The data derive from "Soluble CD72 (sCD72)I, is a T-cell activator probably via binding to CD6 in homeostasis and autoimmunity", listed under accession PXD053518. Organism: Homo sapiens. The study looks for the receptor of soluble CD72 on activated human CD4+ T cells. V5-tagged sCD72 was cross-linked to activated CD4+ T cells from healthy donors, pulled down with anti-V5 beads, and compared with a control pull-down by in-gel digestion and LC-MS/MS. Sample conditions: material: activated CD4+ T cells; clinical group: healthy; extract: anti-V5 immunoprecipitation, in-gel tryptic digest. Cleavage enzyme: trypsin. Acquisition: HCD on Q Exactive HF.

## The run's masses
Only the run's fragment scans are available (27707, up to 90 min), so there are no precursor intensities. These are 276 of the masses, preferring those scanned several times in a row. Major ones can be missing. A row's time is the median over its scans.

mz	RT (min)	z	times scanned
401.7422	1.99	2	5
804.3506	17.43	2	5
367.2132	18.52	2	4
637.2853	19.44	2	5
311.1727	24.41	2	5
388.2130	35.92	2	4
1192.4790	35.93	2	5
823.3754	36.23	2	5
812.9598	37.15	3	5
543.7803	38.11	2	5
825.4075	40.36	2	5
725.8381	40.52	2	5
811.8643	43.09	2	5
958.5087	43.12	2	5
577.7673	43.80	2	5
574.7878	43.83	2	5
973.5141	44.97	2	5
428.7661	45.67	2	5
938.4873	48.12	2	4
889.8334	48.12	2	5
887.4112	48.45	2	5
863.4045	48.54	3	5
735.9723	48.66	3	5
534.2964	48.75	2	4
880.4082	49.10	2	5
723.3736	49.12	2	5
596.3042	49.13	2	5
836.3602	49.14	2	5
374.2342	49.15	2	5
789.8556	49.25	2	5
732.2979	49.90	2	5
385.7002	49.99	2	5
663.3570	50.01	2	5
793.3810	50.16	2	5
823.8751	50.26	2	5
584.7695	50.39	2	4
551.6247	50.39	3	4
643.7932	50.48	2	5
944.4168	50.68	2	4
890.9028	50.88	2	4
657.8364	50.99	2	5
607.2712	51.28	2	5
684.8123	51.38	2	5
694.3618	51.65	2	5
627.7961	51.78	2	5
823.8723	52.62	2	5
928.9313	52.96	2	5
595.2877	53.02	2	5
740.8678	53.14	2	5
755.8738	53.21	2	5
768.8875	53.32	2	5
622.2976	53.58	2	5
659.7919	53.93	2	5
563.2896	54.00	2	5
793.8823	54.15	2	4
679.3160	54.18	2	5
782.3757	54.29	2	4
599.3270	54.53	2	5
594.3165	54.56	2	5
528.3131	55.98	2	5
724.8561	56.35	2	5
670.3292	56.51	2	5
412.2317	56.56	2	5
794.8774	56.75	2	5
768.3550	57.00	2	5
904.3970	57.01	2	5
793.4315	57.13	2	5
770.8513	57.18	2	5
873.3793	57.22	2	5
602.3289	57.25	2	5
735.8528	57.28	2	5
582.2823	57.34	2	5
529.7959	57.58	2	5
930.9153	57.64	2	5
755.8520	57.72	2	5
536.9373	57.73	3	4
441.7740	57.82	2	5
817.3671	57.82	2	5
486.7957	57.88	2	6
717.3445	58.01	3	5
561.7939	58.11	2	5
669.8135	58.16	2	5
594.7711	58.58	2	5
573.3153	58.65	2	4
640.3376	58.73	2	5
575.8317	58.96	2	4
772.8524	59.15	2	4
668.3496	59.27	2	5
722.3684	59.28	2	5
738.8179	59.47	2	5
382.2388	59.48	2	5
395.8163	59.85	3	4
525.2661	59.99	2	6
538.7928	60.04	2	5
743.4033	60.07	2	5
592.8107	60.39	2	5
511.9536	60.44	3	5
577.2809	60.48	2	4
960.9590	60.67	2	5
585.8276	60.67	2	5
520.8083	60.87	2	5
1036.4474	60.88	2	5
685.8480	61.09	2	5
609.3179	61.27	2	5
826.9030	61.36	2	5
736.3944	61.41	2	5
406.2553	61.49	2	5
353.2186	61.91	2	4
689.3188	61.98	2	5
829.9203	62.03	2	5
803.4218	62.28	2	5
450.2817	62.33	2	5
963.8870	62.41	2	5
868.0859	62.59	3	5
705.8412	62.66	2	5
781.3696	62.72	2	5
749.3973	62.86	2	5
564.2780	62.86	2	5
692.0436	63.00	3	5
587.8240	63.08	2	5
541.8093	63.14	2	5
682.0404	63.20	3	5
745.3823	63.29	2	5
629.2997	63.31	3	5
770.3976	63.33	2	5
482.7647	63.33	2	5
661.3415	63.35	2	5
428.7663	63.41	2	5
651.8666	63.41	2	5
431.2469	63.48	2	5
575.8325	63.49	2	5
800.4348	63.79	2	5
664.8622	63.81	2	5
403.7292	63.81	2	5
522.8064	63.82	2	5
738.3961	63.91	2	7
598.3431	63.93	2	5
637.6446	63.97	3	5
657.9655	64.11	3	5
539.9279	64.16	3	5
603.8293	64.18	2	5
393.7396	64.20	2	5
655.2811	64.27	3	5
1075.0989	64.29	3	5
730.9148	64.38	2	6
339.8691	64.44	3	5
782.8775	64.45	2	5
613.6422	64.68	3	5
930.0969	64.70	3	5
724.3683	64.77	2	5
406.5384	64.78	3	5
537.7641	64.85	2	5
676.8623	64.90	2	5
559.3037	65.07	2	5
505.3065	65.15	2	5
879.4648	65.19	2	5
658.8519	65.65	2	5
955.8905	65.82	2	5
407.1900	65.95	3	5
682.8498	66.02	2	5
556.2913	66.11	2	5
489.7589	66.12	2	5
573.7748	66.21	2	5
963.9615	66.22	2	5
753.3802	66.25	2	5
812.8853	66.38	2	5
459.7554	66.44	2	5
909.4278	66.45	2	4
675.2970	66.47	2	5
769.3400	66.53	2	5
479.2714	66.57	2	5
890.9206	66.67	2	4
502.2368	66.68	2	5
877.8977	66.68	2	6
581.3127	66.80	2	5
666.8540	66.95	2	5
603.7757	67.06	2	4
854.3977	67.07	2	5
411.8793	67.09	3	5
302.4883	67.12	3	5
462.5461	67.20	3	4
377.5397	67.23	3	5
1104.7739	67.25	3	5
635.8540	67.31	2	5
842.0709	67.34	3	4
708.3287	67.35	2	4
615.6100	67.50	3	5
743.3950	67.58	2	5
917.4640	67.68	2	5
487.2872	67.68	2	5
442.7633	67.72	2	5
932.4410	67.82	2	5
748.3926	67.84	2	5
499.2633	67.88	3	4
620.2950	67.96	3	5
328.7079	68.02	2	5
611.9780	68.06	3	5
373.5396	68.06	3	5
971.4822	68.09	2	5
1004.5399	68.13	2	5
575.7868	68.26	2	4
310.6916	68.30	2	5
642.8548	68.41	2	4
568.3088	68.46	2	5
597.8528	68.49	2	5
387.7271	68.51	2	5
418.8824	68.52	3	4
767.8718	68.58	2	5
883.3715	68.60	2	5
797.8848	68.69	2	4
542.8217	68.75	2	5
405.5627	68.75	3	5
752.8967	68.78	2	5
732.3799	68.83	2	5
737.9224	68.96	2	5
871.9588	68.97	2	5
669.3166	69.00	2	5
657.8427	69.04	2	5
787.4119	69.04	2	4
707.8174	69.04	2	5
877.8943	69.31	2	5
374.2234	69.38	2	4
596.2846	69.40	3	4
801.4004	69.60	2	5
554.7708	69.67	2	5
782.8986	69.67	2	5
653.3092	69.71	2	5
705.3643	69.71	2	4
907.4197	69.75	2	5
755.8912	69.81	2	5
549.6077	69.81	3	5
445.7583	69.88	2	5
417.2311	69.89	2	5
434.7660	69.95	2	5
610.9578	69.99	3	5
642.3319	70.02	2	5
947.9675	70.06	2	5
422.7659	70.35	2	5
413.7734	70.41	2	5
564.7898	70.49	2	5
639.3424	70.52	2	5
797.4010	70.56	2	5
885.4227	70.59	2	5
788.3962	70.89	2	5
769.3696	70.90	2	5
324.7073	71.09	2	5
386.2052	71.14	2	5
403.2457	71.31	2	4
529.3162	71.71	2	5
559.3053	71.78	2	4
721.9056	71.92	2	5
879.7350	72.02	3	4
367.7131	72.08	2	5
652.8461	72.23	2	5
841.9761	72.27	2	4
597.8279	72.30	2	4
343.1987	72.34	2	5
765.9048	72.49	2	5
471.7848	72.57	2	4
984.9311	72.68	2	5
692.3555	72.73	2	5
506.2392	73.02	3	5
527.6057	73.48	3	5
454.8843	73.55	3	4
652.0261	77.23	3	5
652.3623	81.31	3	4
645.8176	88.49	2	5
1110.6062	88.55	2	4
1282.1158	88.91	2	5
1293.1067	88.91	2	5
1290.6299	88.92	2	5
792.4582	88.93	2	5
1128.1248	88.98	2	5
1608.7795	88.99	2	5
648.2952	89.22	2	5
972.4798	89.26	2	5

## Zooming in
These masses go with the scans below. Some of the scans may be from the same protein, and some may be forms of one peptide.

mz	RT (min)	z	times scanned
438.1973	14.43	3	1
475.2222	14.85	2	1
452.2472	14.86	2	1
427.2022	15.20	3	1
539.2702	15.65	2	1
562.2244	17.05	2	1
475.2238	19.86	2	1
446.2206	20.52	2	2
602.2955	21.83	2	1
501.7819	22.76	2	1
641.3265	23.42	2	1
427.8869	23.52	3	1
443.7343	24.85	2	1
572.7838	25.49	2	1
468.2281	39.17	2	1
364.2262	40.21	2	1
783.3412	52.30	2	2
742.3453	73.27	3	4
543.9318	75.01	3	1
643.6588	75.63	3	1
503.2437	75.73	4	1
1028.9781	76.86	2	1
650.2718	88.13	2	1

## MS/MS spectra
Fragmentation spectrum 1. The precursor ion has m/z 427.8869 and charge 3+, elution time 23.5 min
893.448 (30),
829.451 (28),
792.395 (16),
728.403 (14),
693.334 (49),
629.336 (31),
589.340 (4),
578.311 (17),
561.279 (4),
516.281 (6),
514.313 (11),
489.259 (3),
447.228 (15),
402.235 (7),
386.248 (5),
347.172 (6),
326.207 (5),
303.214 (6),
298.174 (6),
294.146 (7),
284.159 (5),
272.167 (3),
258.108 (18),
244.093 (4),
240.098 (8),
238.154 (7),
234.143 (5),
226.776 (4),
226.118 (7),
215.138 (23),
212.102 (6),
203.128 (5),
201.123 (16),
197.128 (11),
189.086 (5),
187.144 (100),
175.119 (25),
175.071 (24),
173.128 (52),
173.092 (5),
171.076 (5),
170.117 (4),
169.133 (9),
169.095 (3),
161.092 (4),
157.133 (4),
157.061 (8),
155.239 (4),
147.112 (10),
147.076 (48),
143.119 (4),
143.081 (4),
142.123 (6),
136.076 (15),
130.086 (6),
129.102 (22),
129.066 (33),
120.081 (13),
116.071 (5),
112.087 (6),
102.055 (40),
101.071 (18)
Match: SSTITVDQM[Oxidation]KR
Est. probability: 0.99
Fragment annotation: imm(Q) at 101.07, imm(R-NH3) at 112.09, a2 at 147.08, b2-H2O at 157.06, b2 at 175.07, y1 at 175.12, b3-H2O at 258.11, y2 at 303.21, y5++ at 347.17, y3-CH4SO at 386.25, y7++ at 447.23, y4-CH4SO at 514.31, y4-NH3 at 561.28, y4 at 578.31, y5-CH4SO at 629.34, y5 at 693.33, y6-CH4SO at 728.40, y6 at 792.40, y7-CH4SO at 829.45, y7 at 893.45

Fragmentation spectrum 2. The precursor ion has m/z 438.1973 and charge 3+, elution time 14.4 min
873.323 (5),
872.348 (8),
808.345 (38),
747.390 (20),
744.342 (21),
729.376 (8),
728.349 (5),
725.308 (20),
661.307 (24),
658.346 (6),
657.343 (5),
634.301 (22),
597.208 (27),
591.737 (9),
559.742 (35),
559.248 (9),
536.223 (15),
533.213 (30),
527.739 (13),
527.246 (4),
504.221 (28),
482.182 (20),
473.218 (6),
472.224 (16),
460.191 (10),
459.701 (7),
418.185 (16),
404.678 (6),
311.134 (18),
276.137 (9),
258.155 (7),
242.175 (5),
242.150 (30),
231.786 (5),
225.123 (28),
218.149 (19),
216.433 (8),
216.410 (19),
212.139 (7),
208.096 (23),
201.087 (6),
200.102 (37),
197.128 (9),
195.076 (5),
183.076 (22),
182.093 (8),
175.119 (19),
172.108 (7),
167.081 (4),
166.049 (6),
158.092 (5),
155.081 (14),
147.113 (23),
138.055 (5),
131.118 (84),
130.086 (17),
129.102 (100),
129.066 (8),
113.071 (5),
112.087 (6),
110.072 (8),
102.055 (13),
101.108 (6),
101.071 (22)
Match: LQAQM[Oxidation]KDC[Carbamidomethyl]M[Oxidation]R
Est. probability: 0.99
Fragment annotation: imm(Q) at 101.07, imm(K) at 101.11, imm(R-NH3) at 112.09, y1-NH3 at 158.09, y1 at 175.12, b2-NH3 at 225.12, b2 at 242.15, y2-CH4SO at 258.16, y3-CH4SO at 418.19, y3 at 482.18, y8-CH4SO++ at 504.22, y4-CH4SO at 533.21, y8++ at 536.22, y9-NH3++ at 591.74, y4 at 597.21, y5-CH4SO at 661.31, y5 at 725.31, y6-CH4SO at 808.35, y6 at 872.35

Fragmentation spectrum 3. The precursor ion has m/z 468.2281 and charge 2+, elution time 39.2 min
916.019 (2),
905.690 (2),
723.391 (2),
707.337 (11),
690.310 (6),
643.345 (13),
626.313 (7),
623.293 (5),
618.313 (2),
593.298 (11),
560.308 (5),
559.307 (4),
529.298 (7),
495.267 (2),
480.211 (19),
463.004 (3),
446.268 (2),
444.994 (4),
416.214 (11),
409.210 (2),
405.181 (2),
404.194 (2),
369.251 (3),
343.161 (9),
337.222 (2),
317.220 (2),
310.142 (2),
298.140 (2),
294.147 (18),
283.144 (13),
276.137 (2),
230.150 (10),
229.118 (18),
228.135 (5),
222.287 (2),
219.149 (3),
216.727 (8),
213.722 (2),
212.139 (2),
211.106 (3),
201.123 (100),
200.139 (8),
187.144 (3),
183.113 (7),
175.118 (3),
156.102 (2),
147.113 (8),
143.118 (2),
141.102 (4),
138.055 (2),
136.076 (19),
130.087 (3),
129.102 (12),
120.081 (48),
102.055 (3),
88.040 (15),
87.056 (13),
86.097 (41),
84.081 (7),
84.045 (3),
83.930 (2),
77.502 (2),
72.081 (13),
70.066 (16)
Match: DLNLGEM[Oxidation]K
Est. probability: 0.99
Fragment annotation: imm(E-H2O) at 84.05, imm(K-NH3) at 84.08, imm(L/I) at 86.10, imm(N) at 87.06, a1 at 88.04, imm(E) at 102.06, y1-H2O at 129.10, y1-NH3 at 130.09, y1 at 147.11, int LN-CO at 200.14, a2 at 201.12, b2-H2O at 211.11, int LN at 228.14, b2 at 229.12, y2-CH4SO at 230.15, y2-H2O at 276.14, y2 at 294.15, b3 at 343.16, y3-H2O at 405.18, y4-CH4SO at 416.21, y4 at 480.21, y5-CH4SO at 529.30, y5 at 593.30, y6-NH3 at 690.31, y6 at 707.34

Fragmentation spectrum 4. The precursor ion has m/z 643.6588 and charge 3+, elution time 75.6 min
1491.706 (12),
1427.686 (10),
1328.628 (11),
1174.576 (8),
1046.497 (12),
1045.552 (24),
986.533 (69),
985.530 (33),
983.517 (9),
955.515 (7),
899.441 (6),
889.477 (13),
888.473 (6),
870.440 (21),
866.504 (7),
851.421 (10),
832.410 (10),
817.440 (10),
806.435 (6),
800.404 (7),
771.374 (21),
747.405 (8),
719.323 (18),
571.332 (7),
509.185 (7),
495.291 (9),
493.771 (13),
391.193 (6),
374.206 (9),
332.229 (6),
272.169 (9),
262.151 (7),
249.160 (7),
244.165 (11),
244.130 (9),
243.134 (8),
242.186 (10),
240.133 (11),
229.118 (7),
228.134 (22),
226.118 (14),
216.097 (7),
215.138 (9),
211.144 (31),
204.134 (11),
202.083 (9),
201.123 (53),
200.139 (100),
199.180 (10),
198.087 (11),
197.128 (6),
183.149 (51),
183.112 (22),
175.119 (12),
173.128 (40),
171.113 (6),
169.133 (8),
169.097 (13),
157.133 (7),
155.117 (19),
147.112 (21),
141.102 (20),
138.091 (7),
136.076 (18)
Match: NLPIYSEEIVEM[Oxidation]YKGK
Est. probability: 0.99
Fragment annotation: imm(Y) at 136.08, y1 at 147.11, a2 at 200.14, y2 at 204.13, b2 at 228.13, y3 at 332.23, int PIY at 374.21, y4 at 495.29, int YSEE at 509.19, int PIYSEE at 719.32, y6 at 771.37, y7-CH4SO at 806.44, y14++ at 851.42, y7 at 870.44, y15-NH3++ at 899.44, y8 at 983.52, y11 at 1328.63, y12 at 1491.71

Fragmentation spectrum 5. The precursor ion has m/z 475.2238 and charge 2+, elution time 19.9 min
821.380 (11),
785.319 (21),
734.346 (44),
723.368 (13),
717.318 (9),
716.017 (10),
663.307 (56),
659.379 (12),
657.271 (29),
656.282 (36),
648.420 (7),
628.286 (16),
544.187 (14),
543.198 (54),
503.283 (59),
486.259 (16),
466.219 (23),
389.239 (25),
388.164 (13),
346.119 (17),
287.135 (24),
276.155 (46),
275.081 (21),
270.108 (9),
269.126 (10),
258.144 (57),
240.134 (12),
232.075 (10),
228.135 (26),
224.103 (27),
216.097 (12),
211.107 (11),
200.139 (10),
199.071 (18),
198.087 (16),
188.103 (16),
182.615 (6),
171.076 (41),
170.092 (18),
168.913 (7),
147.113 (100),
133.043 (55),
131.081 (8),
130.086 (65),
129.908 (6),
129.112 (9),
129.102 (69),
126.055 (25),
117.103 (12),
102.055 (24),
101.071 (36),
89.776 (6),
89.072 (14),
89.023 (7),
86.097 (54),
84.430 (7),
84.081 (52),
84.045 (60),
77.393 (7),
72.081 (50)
Match: QSAC[Carbamidomethyl]NLEK
Est. probability: 0.99
Fragment annotation: imm(E-H2O) at 84.05, imm(K-NH3) at 84.08, imm(L/I) at 86.10, a1 at 101.07, imm(E) at 102.06, y1-H2O at 129.10, y1-NH3 at 130.09, imm(C(cam)) at 133.04, y1 at 147.11, a2 at 188.10, b2-H2O at 198.09, b2-NH3 at 199.07, int NL-CO at 200.14, b2 at 216.10, int NL at 228.14, int AC[Carbamidomethyl] at 232.08, y2-H2O at 258.14, b3-H2O at 269.13, b3-NH3 at 270.11, int C[Carbamidomethyl]N at 275.08, y2 at 276.16, b3 at 287.14, int AC[Carbamidomethyl]N at 346.12, int C[Carbamidomethyl]NL at 388.16, y3 at 389.24, precursor-H2O++ at 466.22, y4-NH3 at 486.26, y4 at 503.28, b5-H2O at 543.20, b5-NH3 at 544.19, b6-H2O at 656.28, b6-NH3 at 657.27, y5 at 663.31, y6-NH3 at 717.32, y6 at 734.35, b7-H2O at 785.32, y7 at 821.38

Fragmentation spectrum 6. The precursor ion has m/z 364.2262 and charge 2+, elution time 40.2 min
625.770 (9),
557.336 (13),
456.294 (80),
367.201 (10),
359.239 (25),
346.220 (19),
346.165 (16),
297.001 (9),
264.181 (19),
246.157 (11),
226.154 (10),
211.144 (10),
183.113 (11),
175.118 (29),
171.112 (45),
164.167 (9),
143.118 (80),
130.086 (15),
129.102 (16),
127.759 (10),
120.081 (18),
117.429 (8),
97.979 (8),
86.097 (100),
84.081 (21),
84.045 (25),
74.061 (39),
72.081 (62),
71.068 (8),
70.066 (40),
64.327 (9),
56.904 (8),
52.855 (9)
Match: GLTPLAR
Est. probability: 0.99
Fragment annotation: imm(P) at 70.07, imm(P) isotope at 71.07, imm(T) at 74.06, imm(L/I) at 86.10, a2 at 143.12, b2 at 171.11, y1 at 175.12, int PL at 211.14, y2 at 246.16, y3 at 359.24, y4 at 456.29, y5 at 557.34

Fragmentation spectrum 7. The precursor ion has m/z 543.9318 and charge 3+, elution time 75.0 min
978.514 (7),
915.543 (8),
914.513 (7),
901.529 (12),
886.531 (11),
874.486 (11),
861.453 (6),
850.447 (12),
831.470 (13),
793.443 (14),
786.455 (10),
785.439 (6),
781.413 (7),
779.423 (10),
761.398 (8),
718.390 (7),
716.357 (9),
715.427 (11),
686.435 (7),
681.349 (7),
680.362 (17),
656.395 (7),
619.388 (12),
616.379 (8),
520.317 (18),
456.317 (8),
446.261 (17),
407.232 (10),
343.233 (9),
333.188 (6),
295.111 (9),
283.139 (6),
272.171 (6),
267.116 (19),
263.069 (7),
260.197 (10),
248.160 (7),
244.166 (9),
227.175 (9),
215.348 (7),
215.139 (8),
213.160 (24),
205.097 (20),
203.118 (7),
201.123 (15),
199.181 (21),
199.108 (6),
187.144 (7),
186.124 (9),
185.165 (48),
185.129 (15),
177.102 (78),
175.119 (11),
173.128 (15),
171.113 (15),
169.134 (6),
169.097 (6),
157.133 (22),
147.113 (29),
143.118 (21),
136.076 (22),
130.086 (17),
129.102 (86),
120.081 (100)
Match: GFM[Oxidation]DGKQAC[Carbamidomethyl]VLM[Oxidation]IK
Est. probability: 0.99
Fragment annotation: imm(F) at 120.08, y1-H2O at 129.10, y1-NH3 at 130.09, y1 at 147.11, a2 at 177.10, b2 at 205.10, y2 at 260.20, y3-CH4SO at 343.23, y3 at 407.23, y4-CH4SO at 456.32, y4 at 520.32, y5 at 619.39, y6 at 779.42, y7-CH4SO at 786.46, y7 at 850.45, y8-CH4SO at 914.51, y8 at 978.51

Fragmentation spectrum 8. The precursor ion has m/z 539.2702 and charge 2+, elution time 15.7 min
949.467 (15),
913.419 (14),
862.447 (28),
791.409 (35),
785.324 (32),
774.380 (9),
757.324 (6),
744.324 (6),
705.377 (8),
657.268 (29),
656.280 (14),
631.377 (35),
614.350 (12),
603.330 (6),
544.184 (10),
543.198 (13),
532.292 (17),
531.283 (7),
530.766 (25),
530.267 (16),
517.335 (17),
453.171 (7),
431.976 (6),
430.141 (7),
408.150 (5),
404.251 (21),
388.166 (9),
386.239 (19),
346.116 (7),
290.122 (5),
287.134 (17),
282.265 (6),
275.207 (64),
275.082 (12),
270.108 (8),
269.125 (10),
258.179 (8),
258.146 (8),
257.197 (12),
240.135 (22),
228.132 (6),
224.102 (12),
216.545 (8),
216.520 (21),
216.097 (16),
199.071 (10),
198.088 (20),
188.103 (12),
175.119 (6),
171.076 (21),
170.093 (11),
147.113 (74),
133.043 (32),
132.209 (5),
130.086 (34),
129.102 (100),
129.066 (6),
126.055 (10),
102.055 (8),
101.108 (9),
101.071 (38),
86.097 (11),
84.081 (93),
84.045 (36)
Relative to scan 5, the neutral mass is about 128.09 Da heavier. Shared peaks include that scan's b2, b3 and y1. Moved by the same mass: that scan's y2 to 404.25 (y3 here), y3 to 517.34 (y4 here), y4 to 631.38 (y5 here), y5 to 791.41 (y6 here), y6 to 862.45 (y7 here).
Match: QSAC[Carbamidomethyl]NLEKK
Est. probability: 0.99
Fragment annotation: imm(E-H2O) at 84.05, imm(K-NH3) at 84.08, imm(L/I) at 86.10, a1 at 101.07, imm(K) at 101.11, imm(E) at 102.06, y1-H2O at 129.10, y1-NH3 at 130.09, imm(C(cam)) at 133.04, y1 at 147.11, a2 at 188.10, b2-H2O at 198.09, b2-NH3 at 199.07, b2 at 216.10, int NL at 228.13, int EK-H2O at 240.14, y2-H2O at 257.20, int EK at 258.15, y2-NH3 at 258.18, b3-H2O at 269.13, b3-NH3 at 270.11, int C[Carbamidomethyl]N at 275.08, y2 at 275.21, b3 at 287.13, int AC[Carbamidomethyl]N at 346.12, y3-H2O at 386.24, int C[Carbamidomethyl]NL at 388.17, y3 at 404.25, b4-NH3 at 430.14, y4 at 517.34, precursor-H2O++ at 530.27, b5-H2O at 543.20, b5-NH3 at 544.18, y5-NH3 at 614.35, y5 at 631.38, b6-H2O at 656.28, b6-NH3 at 657.27, y6-NH3 at 774.38, b7-H2O at 785.32, y6 at 791.41, y7 at 862.45, b8-H2O at 913.42, y8 at 949.47

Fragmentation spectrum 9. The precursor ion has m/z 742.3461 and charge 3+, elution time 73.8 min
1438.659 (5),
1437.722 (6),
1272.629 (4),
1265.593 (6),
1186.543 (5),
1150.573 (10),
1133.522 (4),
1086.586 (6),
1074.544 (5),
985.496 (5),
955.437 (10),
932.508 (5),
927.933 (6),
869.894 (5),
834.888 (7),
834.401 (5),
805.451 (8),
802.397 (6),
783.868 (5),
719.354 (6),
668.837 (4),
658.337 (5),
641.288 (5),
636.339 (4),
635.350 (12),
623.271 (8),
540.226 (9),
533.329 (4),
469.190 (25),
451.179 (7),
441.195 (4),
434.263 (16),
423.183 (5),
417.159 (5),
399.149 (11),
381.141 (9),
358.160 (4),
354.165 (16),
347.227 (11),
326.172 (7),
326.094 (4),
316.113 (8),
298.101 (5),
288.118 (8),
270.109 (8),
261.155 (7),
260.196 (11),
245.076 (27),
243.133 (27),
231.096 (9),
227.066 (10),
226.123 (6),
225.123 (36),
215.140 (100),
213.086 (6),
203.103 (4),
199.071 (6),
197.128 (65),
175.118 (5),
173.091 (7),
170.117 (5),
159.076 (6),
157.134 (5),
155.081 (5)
Match: ELEDATETADAM[Oxidation]NREVSSLK
Est. probability: 0.99
Fragment annotation: int AT-H2O at 155.08, int AT at 173.09, int TE-CO at 203.10, int TE-H2O at 213.09, a2 at 215.14, b2-H2O at 225.12, int ED-H2O at 227.07, int TE at 231.10, b2 at 243.13, int ED at 245.08, y2 at 260.20, int DAT-H2O at 270.11, int DAT at 288.12, int EDA-H2O at 298.10, int EDA at 316.11, y3 at 347.23, b3-H2O at 354.17, int LED at 358.16, int EDAT at 417.16, y4 at 434.26, b4-H2O at 469.19, y5 at 533.33, b5-H2O at 540.23, b6-H2O at 641.29, y12++ at 668.84, y13++ at 719.35, y14++ at 783.87, y15-CH4SO++ at 802.40, y15++ at 834.40, y8 at 932.51, y10-CH4SO at 1086.59, y10 at 1150.57, y11 at 1265.59, y13 at 1437.72

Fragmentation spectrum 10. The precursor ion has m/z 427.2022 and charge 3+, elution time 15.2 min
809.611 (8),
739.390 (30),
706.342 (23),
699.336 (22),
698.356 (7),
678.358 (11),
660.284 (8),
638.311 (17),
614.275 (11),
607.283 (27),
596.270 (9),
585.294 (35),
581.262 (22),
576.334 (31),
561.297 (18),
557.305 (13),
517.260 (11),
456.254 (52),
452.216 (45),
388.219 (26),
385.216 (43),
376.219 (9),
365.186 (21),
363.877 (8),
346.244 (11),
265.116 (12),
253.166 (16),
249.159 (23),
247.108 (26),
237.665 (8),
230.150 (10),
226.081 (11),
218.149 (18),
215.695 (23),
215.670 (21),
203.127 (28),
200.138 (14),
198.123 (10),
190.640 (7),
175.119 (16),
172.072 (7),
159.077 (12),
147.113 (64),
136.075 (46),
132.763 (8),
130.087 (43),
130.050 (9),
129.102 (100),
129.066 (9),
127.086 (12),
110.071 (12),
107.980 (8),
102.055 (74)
Match: LRDAENESM[Oxidation]AK
Est. probability: 0.99
Fragment annotation: imm(E) at 102.06, b2-NH3++ at 127.09, y1-H2O at 129.10, y1-NH3 at 130.09, y1 at 147.11, y2-H2O at 200.14, y2 at 218.15, b2-NH3 at 253.17, y3 at 365.19, b3 at 385.22, y4-CH4SO at 388.22, y4 at 452.22, b4 at 456.25, y5-CH4SO at 517.26, a5 at 557.31, y5 at 581.26, b5 at 585.29, b6 at 699.34

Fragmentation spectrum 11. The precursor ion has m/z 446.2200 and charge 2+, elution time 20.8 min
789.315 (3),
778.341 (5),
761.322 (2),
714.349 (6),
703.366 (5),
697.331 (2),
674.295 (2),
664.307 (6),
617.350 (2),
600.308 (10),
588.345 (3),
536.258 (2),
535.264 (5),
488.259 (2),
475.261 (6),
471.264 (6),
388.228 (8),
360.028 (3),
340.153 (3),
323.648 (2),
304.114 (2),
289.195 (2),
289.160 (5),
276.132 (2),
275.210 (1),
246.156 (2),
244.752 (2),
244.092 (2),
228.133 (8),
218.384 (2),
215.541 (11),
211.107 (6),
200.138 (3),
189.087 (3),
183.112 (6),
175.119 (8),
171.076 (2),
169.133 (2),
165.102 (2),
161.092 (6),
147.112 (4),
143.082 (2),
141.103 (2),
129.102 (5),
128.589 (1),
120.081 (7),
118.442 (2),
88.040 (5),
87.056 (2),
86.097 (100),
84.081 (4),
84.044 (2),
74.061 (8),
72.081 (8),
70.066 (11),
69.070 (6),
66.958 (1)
Match: INEM[Oxidation]VNR
Est. probability: 0.99
Fragment annotation: imm(V) at 72.08, imm(E-H2O) at 84.04, imm(L/I) at 86.10, imm(N) at 87.06, y1 at 175.12, a2 at 200.14, b2-NH3 at 211.11, b2 at 228.13, int NE at 244.09, y2 at 289.16, y5-H2O++ at 323.65, b3-NH3 at 340.15, y3 at 388.23, y4-CH4SO at 471.26, y4 at 535.26, y5-CH4SO at 600.31, y5 at 664.31, y6-CH4SO at 714.35, y6-NH3 at 761.32, y6 at 778.34

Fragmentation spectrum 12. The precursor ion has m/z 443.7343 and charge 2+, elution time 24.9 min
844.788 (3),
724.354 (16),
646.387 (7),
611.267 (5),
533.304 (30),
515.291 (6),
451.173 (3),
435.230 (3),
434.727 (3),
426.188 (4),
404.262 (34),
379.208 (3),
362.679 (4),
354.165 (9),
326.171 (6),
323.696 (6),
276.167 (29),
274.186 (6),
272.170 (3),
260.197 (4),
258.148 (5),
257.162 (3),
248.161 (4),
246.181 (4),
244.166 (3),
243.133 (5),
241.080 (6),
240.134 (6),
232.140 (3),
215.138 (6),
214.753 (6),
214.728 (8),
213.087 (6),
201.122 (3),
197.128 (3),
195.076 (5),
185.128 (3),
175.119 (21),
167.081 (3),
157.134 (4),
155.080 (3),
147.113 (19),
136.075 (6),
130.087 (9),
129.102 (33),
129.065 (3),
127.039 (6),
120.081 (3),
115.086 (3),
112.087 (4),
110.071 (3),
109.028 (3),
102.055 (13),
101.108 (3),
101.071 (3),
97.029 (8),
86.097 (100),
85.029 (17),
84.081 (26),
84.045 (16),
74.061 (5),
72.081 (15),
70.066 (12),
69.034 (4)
Match: [Gln->pyro-Glu]-QELEKTR
Est. probability: 0.95
Fragment annotation: imm(T) at 74.06, a1 at 84.05, imm(K-NH3) at 84.08, imm(L/I) at 86.10, imm(Q) at 101.07, imm(K) at 101.11, imm(E) at 102.06, imm(R-NH3) at 112.09, y1 at 175.12, a2 at 213.09, int EL-CO at 215.14, b2 at 241.08, int EL at 243.13, y4-H2O++ at 258.15, y2 at 276.17, y5++ at 323.70, a3 at 326.17, b3 at 354.17, y3 at 404.26, precursor-H2O++ at 434.73, precursor-H2O++ isotope at 435.23, y4-H2O at 515.29, y4 at 533.30, y5 at 646.39

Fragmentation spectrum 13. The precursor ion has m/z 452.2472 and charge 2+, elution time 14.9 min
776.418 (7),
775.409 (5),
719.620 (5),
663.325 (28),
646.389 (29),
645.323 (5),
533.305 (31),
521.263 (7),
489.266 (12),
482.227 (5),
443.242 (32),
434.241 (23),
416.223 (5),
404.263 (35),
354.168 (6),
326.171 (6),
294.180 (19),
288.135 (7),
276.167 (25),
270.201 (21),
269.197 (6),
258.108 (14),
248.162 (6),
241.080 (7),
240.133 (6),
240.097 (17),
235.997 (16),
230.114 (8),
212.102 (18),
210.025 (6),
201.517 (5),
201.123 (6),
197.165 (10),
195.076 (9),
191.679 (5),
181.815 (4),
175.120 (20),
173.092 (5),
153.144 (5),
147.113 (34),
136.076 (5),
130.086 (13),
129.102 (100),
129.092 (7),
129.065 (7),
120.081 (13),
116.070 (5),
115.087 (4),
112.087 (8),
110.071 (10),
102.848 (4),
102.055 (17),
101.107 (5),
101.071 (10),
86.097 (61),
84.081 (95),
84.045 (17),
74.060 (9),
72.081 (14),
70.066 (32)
Compared with scan 12, the neutral mass is about 17.03 Da heavier. Shared peaks include that scan's y1, y2, y3, y4 and y5. Shifted by that mass: scan 12's b2 to 258.11.
Match: QELEKTR
Est. probability: 0.99
Fragment annotation: imm(T) at 74.06, imm(E-H2O) at 84.05, imm(K-NH3) at 84.08, imm(L/I) at 86.10, a1 at 101.07, imm(K) at 101.11, imm(E) at 102.06, imm(R-NH3) at 112.09, y1 at 175.12, a2 at 230.11, b2-H2O at 240.10, b2-NH3 at 241.08, b2 at 258.11, y2 at 276.17, b3-NH3 at 354.17, y3 at 404.26, precursor-H2O++ at 443.24, b4-H2O at 482.23, y4 at 533.31, y5 at 646.39

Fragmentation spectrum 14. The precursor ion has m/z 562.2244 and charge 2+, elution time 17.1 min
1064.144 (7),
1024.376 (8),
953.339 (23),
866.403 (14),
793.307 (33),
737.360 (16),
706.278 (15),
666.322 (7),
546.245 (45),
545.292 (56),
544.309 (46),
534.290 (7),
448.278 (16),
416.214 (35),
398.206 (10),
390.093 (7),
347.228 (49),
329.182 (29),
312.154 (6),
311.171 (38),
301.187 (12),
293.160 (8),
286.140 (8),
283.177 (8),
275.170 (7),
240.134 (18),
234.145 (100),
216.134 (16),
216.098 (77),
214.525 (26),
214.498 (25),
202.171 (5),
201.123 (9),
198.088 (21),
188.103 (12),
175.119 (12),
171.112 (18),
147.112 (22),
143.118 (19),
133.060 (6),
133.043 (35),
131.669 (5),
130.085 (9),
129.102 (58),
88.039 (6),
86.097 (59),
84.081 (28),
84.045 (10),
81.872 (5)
Match: VAC[Carbamidomethyl]SC[Carbamidomethyl]PNC[Carbamidomethyl]R
Est. probability: 0.99
Fragment annotation: imm(C(cam)) at 133.04, a2 at 143.12, b2 at 171.11, y1 at 175.12, y4 at 546.25, y5 at 706.28, y6 at 793.31, y7 at 953.34, y8 at 1024.38

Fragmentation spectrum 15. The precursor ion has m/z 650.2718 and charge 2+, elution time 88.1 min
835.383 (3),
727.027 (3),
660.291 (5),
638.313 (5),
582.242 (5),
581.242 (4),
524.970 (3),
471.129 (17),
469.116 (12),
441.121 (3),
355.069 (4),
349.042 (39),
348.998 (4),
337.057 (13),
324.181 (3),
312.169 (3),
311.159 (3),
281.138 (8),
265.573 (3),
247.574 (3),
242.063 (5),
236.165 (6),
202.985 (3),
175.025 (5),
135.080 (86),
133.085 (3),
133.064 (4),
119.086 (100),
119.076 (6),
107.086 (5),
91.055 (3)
Match: unassigned

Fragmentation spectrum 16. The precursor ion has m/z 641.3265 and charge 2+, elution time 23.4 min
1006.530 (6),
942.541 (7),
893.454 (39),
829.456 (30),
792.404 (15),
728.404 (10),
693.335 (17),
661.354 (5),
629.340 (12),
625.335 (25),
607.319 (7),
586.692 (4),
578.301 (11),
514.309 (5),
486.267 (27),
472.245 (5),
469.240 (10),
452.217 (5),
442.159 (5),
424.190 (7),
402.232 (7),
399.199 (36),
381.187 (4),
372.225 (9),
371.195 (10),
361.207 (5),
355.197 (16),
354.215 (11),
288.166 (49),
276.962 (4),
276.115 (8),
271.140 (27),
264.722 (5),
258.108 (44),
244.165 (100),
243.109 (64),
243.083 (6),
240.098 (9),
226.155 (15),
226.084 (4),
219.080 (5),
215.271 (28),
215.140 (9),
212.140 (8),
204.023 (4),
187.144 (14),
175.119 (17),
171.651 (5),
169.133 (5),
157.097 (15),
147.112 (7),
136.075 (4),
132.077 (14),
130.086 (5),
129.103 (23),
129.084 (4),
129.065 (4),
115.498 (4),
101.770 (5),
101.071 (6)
The same neutral mass as scan 1, in a different charge state and at about the same time. Shared peaks include that scan's y1, y4, y5, y6 and y7.
Match: SSTITVDQM[Oxidation]KR
Est. probability: 0.99
Fragment annotation: imm(Q) at 101.07, y1 at 175.12, b3-H2O at 258.11, b3 at 276.12, b4-H2O at 371.20, b5-H2O at 472.25, y4-CH4SO at 514.31, y4 at 578.30, y5-CH4SO at 629.34, y5 at 693.34, y6-CH4SO at 728.40, y6 at 792.40, y7-CH4SO at 829.46, y7 at 893.45, y8-CH4SO at 942.54, y8 at 1006.53

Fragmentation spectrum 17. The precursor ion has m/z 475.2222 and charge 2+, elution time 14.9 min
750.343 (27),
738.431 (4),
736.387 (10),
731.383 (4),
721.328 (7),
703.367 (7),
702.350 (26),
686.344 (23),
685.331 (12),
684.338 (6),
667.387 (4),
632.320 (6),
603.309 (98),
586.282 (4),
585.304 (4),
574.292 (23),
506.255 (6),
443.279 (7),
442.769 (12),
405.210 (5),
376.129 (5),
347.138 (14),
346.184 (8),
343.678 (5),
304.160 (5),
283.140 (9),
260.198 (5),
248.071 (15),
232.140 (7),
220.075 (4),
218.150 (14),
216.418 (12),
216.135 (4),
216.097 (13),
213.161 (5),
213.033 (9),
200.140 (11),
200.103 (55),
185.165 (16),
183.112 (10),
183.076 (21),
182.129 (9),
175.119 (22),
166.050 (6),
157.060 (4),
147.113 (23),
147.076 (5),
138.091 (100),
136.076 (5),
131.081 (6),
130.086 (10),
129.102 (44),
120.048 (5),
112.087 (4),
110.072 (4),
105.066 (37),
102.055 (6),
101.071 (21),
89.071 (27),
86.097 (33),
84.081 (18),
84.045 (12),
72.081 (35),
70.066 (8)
Match: AQM[Oxidation]PTTER
Est. probability: 0.99
Fragment annotation: imm(P) at 70.07, imm(E-H2O) at 84.05, imm(Q) at 101.07, imm(E) at 102.06, imm(R-NH3) at 112.09, y1 at 175.12, b2-NH3 at 183.08, b2 at 200.10, b3-CH4SO at 283.14, y2 at 304.16, b3 at 347.14, y3 at 405.21, y4 at 506.26, y5-H2O at 585.30, y5-NH3 at 586.28, y5 at 603.31, y6-CH4SO at 686.34, y6 at 750.34

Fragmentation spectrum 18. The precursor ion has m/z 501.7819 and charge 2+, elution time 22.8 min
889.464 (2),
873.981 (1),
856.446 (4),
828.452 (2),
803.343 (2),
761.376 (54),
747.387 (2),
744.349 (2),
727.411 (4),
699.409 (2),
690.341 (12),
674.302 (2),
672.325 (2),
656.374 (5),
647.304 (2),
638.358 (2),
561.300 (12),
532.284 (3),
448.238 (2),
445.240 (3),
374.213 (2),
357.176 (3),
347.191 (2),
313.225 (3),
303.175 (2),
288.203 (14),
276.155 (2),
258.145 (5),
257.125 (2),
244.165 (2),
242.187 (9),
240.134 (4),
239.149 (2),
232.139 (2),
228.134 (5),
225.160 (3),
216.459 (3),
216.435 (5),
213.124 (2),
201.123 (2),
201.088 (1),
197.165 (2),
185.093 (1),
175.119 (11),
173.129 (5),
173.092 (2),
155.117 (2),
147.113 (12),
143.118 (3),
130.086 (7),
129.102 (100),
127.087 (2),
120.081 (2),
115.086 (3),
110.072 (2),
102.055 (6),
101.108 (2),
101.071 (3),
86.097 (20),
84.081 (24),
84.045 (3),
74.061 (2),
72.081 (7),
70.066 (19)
Match: no peptide assigned

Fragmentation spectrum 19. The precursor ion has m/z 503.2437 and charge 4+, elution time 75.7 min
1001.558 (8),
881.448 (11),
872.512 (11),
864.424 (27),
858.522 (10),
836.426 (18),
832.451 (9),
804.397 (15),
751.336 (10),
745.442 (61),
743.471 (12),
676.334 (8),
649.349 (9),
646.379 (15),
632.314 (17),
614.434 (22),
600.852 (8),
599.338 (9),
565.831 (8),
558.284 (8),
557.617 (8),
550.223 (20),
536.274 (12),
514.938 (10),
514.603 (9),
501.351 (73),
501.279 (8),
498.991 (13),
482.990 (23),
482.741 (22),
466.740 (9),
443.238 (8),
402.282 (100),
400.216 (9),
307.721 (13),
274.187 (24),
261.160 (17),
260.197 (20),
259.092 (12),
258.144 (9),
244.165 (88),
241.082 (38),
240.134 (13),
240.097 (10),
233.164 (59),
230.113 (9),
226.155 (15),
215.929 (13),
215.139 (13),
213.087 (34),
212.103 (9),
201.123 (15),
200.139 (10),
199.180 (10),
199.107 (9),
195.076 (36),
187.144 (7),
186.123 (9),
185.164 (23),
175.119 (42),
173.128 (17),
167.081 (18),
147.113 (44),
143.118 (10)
Match: QEEEM[Oxidation]M[Oxidation]AKEEELVKVR
Est. probability: 0.99
Fragment annotation: y1 at 175.12, a2 at 230.11, b2-H2O at 240.10, b2-NH3 at 241.08, y2 at 274.19, y5++ at 307.72, y3 at 402.28, precursor-NH3++++ at 498.99, y8++ at 501.28, y4 at 501.35, y10++ at 600.85, y5 at 614.43, y6 at 743.47, y7 at 872.51, y8 at 1001.56

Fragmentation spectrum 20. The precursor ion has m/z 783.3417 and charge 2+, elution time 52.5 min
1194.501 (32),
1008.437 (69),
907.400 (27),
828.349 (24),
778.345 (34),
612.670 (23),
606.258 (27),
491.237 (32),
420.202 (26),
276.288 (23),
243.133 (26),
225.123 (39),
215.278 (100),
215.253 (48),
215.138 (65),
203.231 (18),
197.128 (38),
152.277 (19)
Compared with scan 9, the neutral mass is about 659.35 Da lighter. Shared peaks include scan 9's b2. Shifted by that mass: scan 9's y10 to 491.24 (y4 here), y11 to 606.26 (y5 here).
Match: ELEDATETADAMNR
Est. probability: 0.99
Fragment annotation: a2 at 215.14, b2-H2O at 225.12, b2 at 243.13, y3 at 420.20, y4 at 491.24, y5 at 606.26, y7 at 778.35, y8 at 907.40, y9 at 1008.44, y11 at 1194.50

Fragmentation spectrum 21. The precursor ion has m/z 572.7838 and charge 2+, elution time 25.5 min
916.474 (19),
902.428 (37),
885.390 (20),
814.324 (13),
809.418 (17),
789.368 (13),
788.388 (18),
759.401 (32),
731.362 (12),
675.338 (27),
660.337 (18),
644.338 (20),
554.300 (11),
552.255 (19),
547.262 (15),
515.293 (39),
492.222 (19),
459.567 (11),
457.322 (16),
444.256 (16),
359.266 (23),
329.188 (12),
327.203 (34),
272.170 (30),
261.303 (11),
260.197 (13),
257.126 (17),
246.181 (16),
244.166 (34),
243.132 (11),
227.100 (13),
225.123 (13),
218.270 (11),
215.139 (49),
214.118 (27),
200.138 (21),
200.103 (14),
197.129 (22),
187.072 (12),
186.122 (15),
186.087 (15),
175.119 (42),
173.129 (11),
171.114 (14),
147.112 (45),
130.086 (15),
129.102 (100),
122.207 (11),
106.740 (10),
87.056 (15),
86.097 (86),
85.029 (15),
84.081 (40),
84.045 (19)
Match: ELNGSEAATPR
Est. probability: 0.99
Fragment annotation: imm(E-H2O) at 84.05, imm(L/I) at 86.10, imm(N) at 87.06, y1 at 175.12, a2 at 215.14, b2-H2O at 225.12, b2 at 243.13, y2 at 272.17, y4 at 444.26, y5 at 515.29, y6 at 644.34, y7 at 731.36, y8 at 788.39, y9 at 902.43

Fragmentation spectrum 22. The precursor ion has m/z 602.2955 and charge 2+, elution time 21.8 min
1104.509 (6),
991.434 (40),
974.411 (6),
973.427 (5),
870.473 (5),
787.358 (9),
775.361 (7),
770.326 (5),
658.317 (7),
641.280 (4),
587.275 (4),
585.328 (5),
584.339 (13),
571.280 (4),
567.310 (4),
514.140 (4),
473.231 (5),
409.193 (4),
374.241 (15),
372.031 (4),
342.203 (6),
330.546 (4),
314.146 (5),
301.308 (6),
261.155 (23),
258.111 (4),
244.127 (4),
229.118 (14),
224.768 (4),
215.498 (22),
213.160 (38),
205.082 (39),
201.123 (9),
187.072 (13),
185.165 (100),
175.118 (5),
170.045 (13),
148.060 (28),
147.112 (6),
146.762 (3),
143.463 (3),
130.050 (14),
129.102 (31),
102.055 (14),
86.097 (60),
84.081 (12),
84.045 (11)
Match: VLSEKQNAEGE
Est. probability: 0.99
Fragment annotation: imm(E-H2O) at 84.05, imm(K-NH3) at 84.08, imm(L/I) at 86.10, imm(E) at 102.06, y1-H2O at 130.05, y1 at 148.06, a2 at 185.17, y2-H2O at 187.07, int LS at 201.12, y2 at 205.08, b2 at 213.16, int AEG at 258.11, int QNA at 314.15, y7 at 775.36, b8 at 870.47, y9-H2O at 973.43, y9-NH3 at 974.41, y9 at 991.43, y10 at 1104.51

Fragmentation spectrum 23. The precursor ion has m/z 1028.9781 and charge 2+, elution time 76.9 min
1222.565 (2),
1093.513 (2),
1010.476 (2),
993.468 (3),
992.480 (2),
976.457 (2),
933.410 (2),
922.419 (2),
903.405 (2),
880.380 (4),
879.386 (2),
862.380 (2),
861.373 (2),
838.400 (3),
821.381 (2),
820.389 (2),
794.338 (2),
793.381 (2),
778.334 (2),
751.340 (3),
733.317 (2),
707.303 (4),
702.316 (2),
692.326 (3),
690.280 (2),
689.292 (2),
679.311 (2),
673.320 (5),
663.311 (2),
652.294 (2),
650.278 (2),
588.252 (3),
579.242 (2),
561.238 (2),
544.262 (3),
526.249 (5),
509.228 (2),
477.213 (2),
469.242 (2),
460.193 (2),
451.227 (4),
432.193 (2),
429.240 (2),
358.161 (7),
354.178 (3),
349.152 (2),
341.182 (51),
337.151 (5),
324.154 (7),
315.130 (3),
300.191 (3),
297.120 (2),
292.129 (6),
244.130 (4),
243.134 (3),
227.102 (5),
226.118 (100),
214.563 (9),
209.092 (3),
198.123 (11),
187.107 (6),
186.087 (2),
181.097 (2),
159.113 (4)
Match: SVLEDFFTATEGQYQPQP
Est. probability: 0.99
Fragment annotation: a2 at 159.11, b2 at 187.11, y2-H2O at 226.12, y2-NH3 at 227.10, y2 at 244.13, int EGQ-H2O at 297.12, b3 at 300.19, int EGQ at 315.13, y3-NH3 at 324.15, y3 at 341.18, int GQY at 349.15, int QPQ at 354.18, int LED at 358.16, b4 at 429.24, y4 at 469.24, int GQYQ at 477.21, b5-H2O at 526.25, b5 at 544.26, b6-H2O at 673.32, b7-H2O at 820.39, b7 at 838.40, b9-H2O at 992.48, b9 at 1010.48, b10-H2O at 1093.51, b11-H2O at 1222.57

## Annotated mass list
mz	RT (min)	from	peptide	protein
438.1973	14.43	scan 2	LQAQM[Oxidation]KDC[Carbamidomethyl]M[Oxidation]R	MYH9
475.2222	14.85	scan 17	AQM[Oxidation]PTTER	CASP1
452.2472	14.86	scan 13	QELEKTR	MYH9 (or a close relative)
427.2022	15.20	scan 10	LRDAENESM[Oxidation]AK	FMNL1
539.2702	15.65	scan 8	QSAC[Carbamidomethyl]NLEKK	MYH9
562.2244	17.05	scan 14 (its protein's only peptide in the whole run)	VAC[Carbamidomethyl]SC[Carbamidomethyl]PNC[Carbamidomethyl]R	SP4 (rests on one peptide)
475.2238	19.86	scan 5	QSAC[Carbamidomethyl]NLEK	MYH9
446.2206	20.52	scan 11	INEM[Oxidation]VNR	NAGK
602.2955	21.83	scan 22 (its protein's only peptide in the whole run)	VLSEKQNAEGE	UTP23 (rests on one peptide)
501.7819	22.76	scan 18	unknown	-
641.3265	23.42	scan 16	SSTITVDQM[Oxidation]KR	PDCD4
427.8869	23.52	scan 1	SSTITVDQM[Oxidation]KR	PDCD4
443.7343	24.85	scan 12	[Gln->pyro-Glu]-QELEKTR	MYH9 (or a close relative)
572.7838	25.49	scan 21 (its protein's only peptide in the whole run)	ELNGSEAATPR	CTDP1 (rests on one peptide)
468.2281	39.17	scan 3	DLNLGEM[Oxidation]K	PDCD4
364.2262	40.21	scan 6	GLTPLAR	ACAT2
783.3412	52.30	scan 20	ELEDATETADAMNR	MYH9
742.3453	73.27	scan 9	ELEDATETADAM[Oxidation]NREVSSLK	MYH9
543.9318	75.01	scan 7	GFM[Oxidation]DGKQAC[Carbamidomethyl]VLM[Oxidation]IK	MYH9
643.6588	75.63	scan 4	NLPIYSEEIVEM[Oxidation]YKGK	MYH9
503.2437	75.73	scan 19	QEEEM[Oxidation]M[Oxidation]AKEEELVKVR	MYH9
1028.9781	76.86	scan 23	SVLEDFFTATEGQYQPQP	LCK
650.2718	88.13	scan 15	unknown	-

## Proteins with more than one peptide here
- Scans 1, 3 and 16: 2 peptides of Programmed cell death protein 4 (PDCD4, Q53EL6). These scans cover residues 190-197 and 393-403 of its 469 residues.
- Scans 2, 4, 5, 7, 8, 9, 12, 13, 19 and 20: 9 peptides of Myosin-9 (MYH9, P35579). These scans cover residues 126-141, 732-745, 843-858, 1044-1050, 1434-1442, 1643-1652 and 1899-1918 of its 1960 residues. 1 of the peptides could also come from a close relative.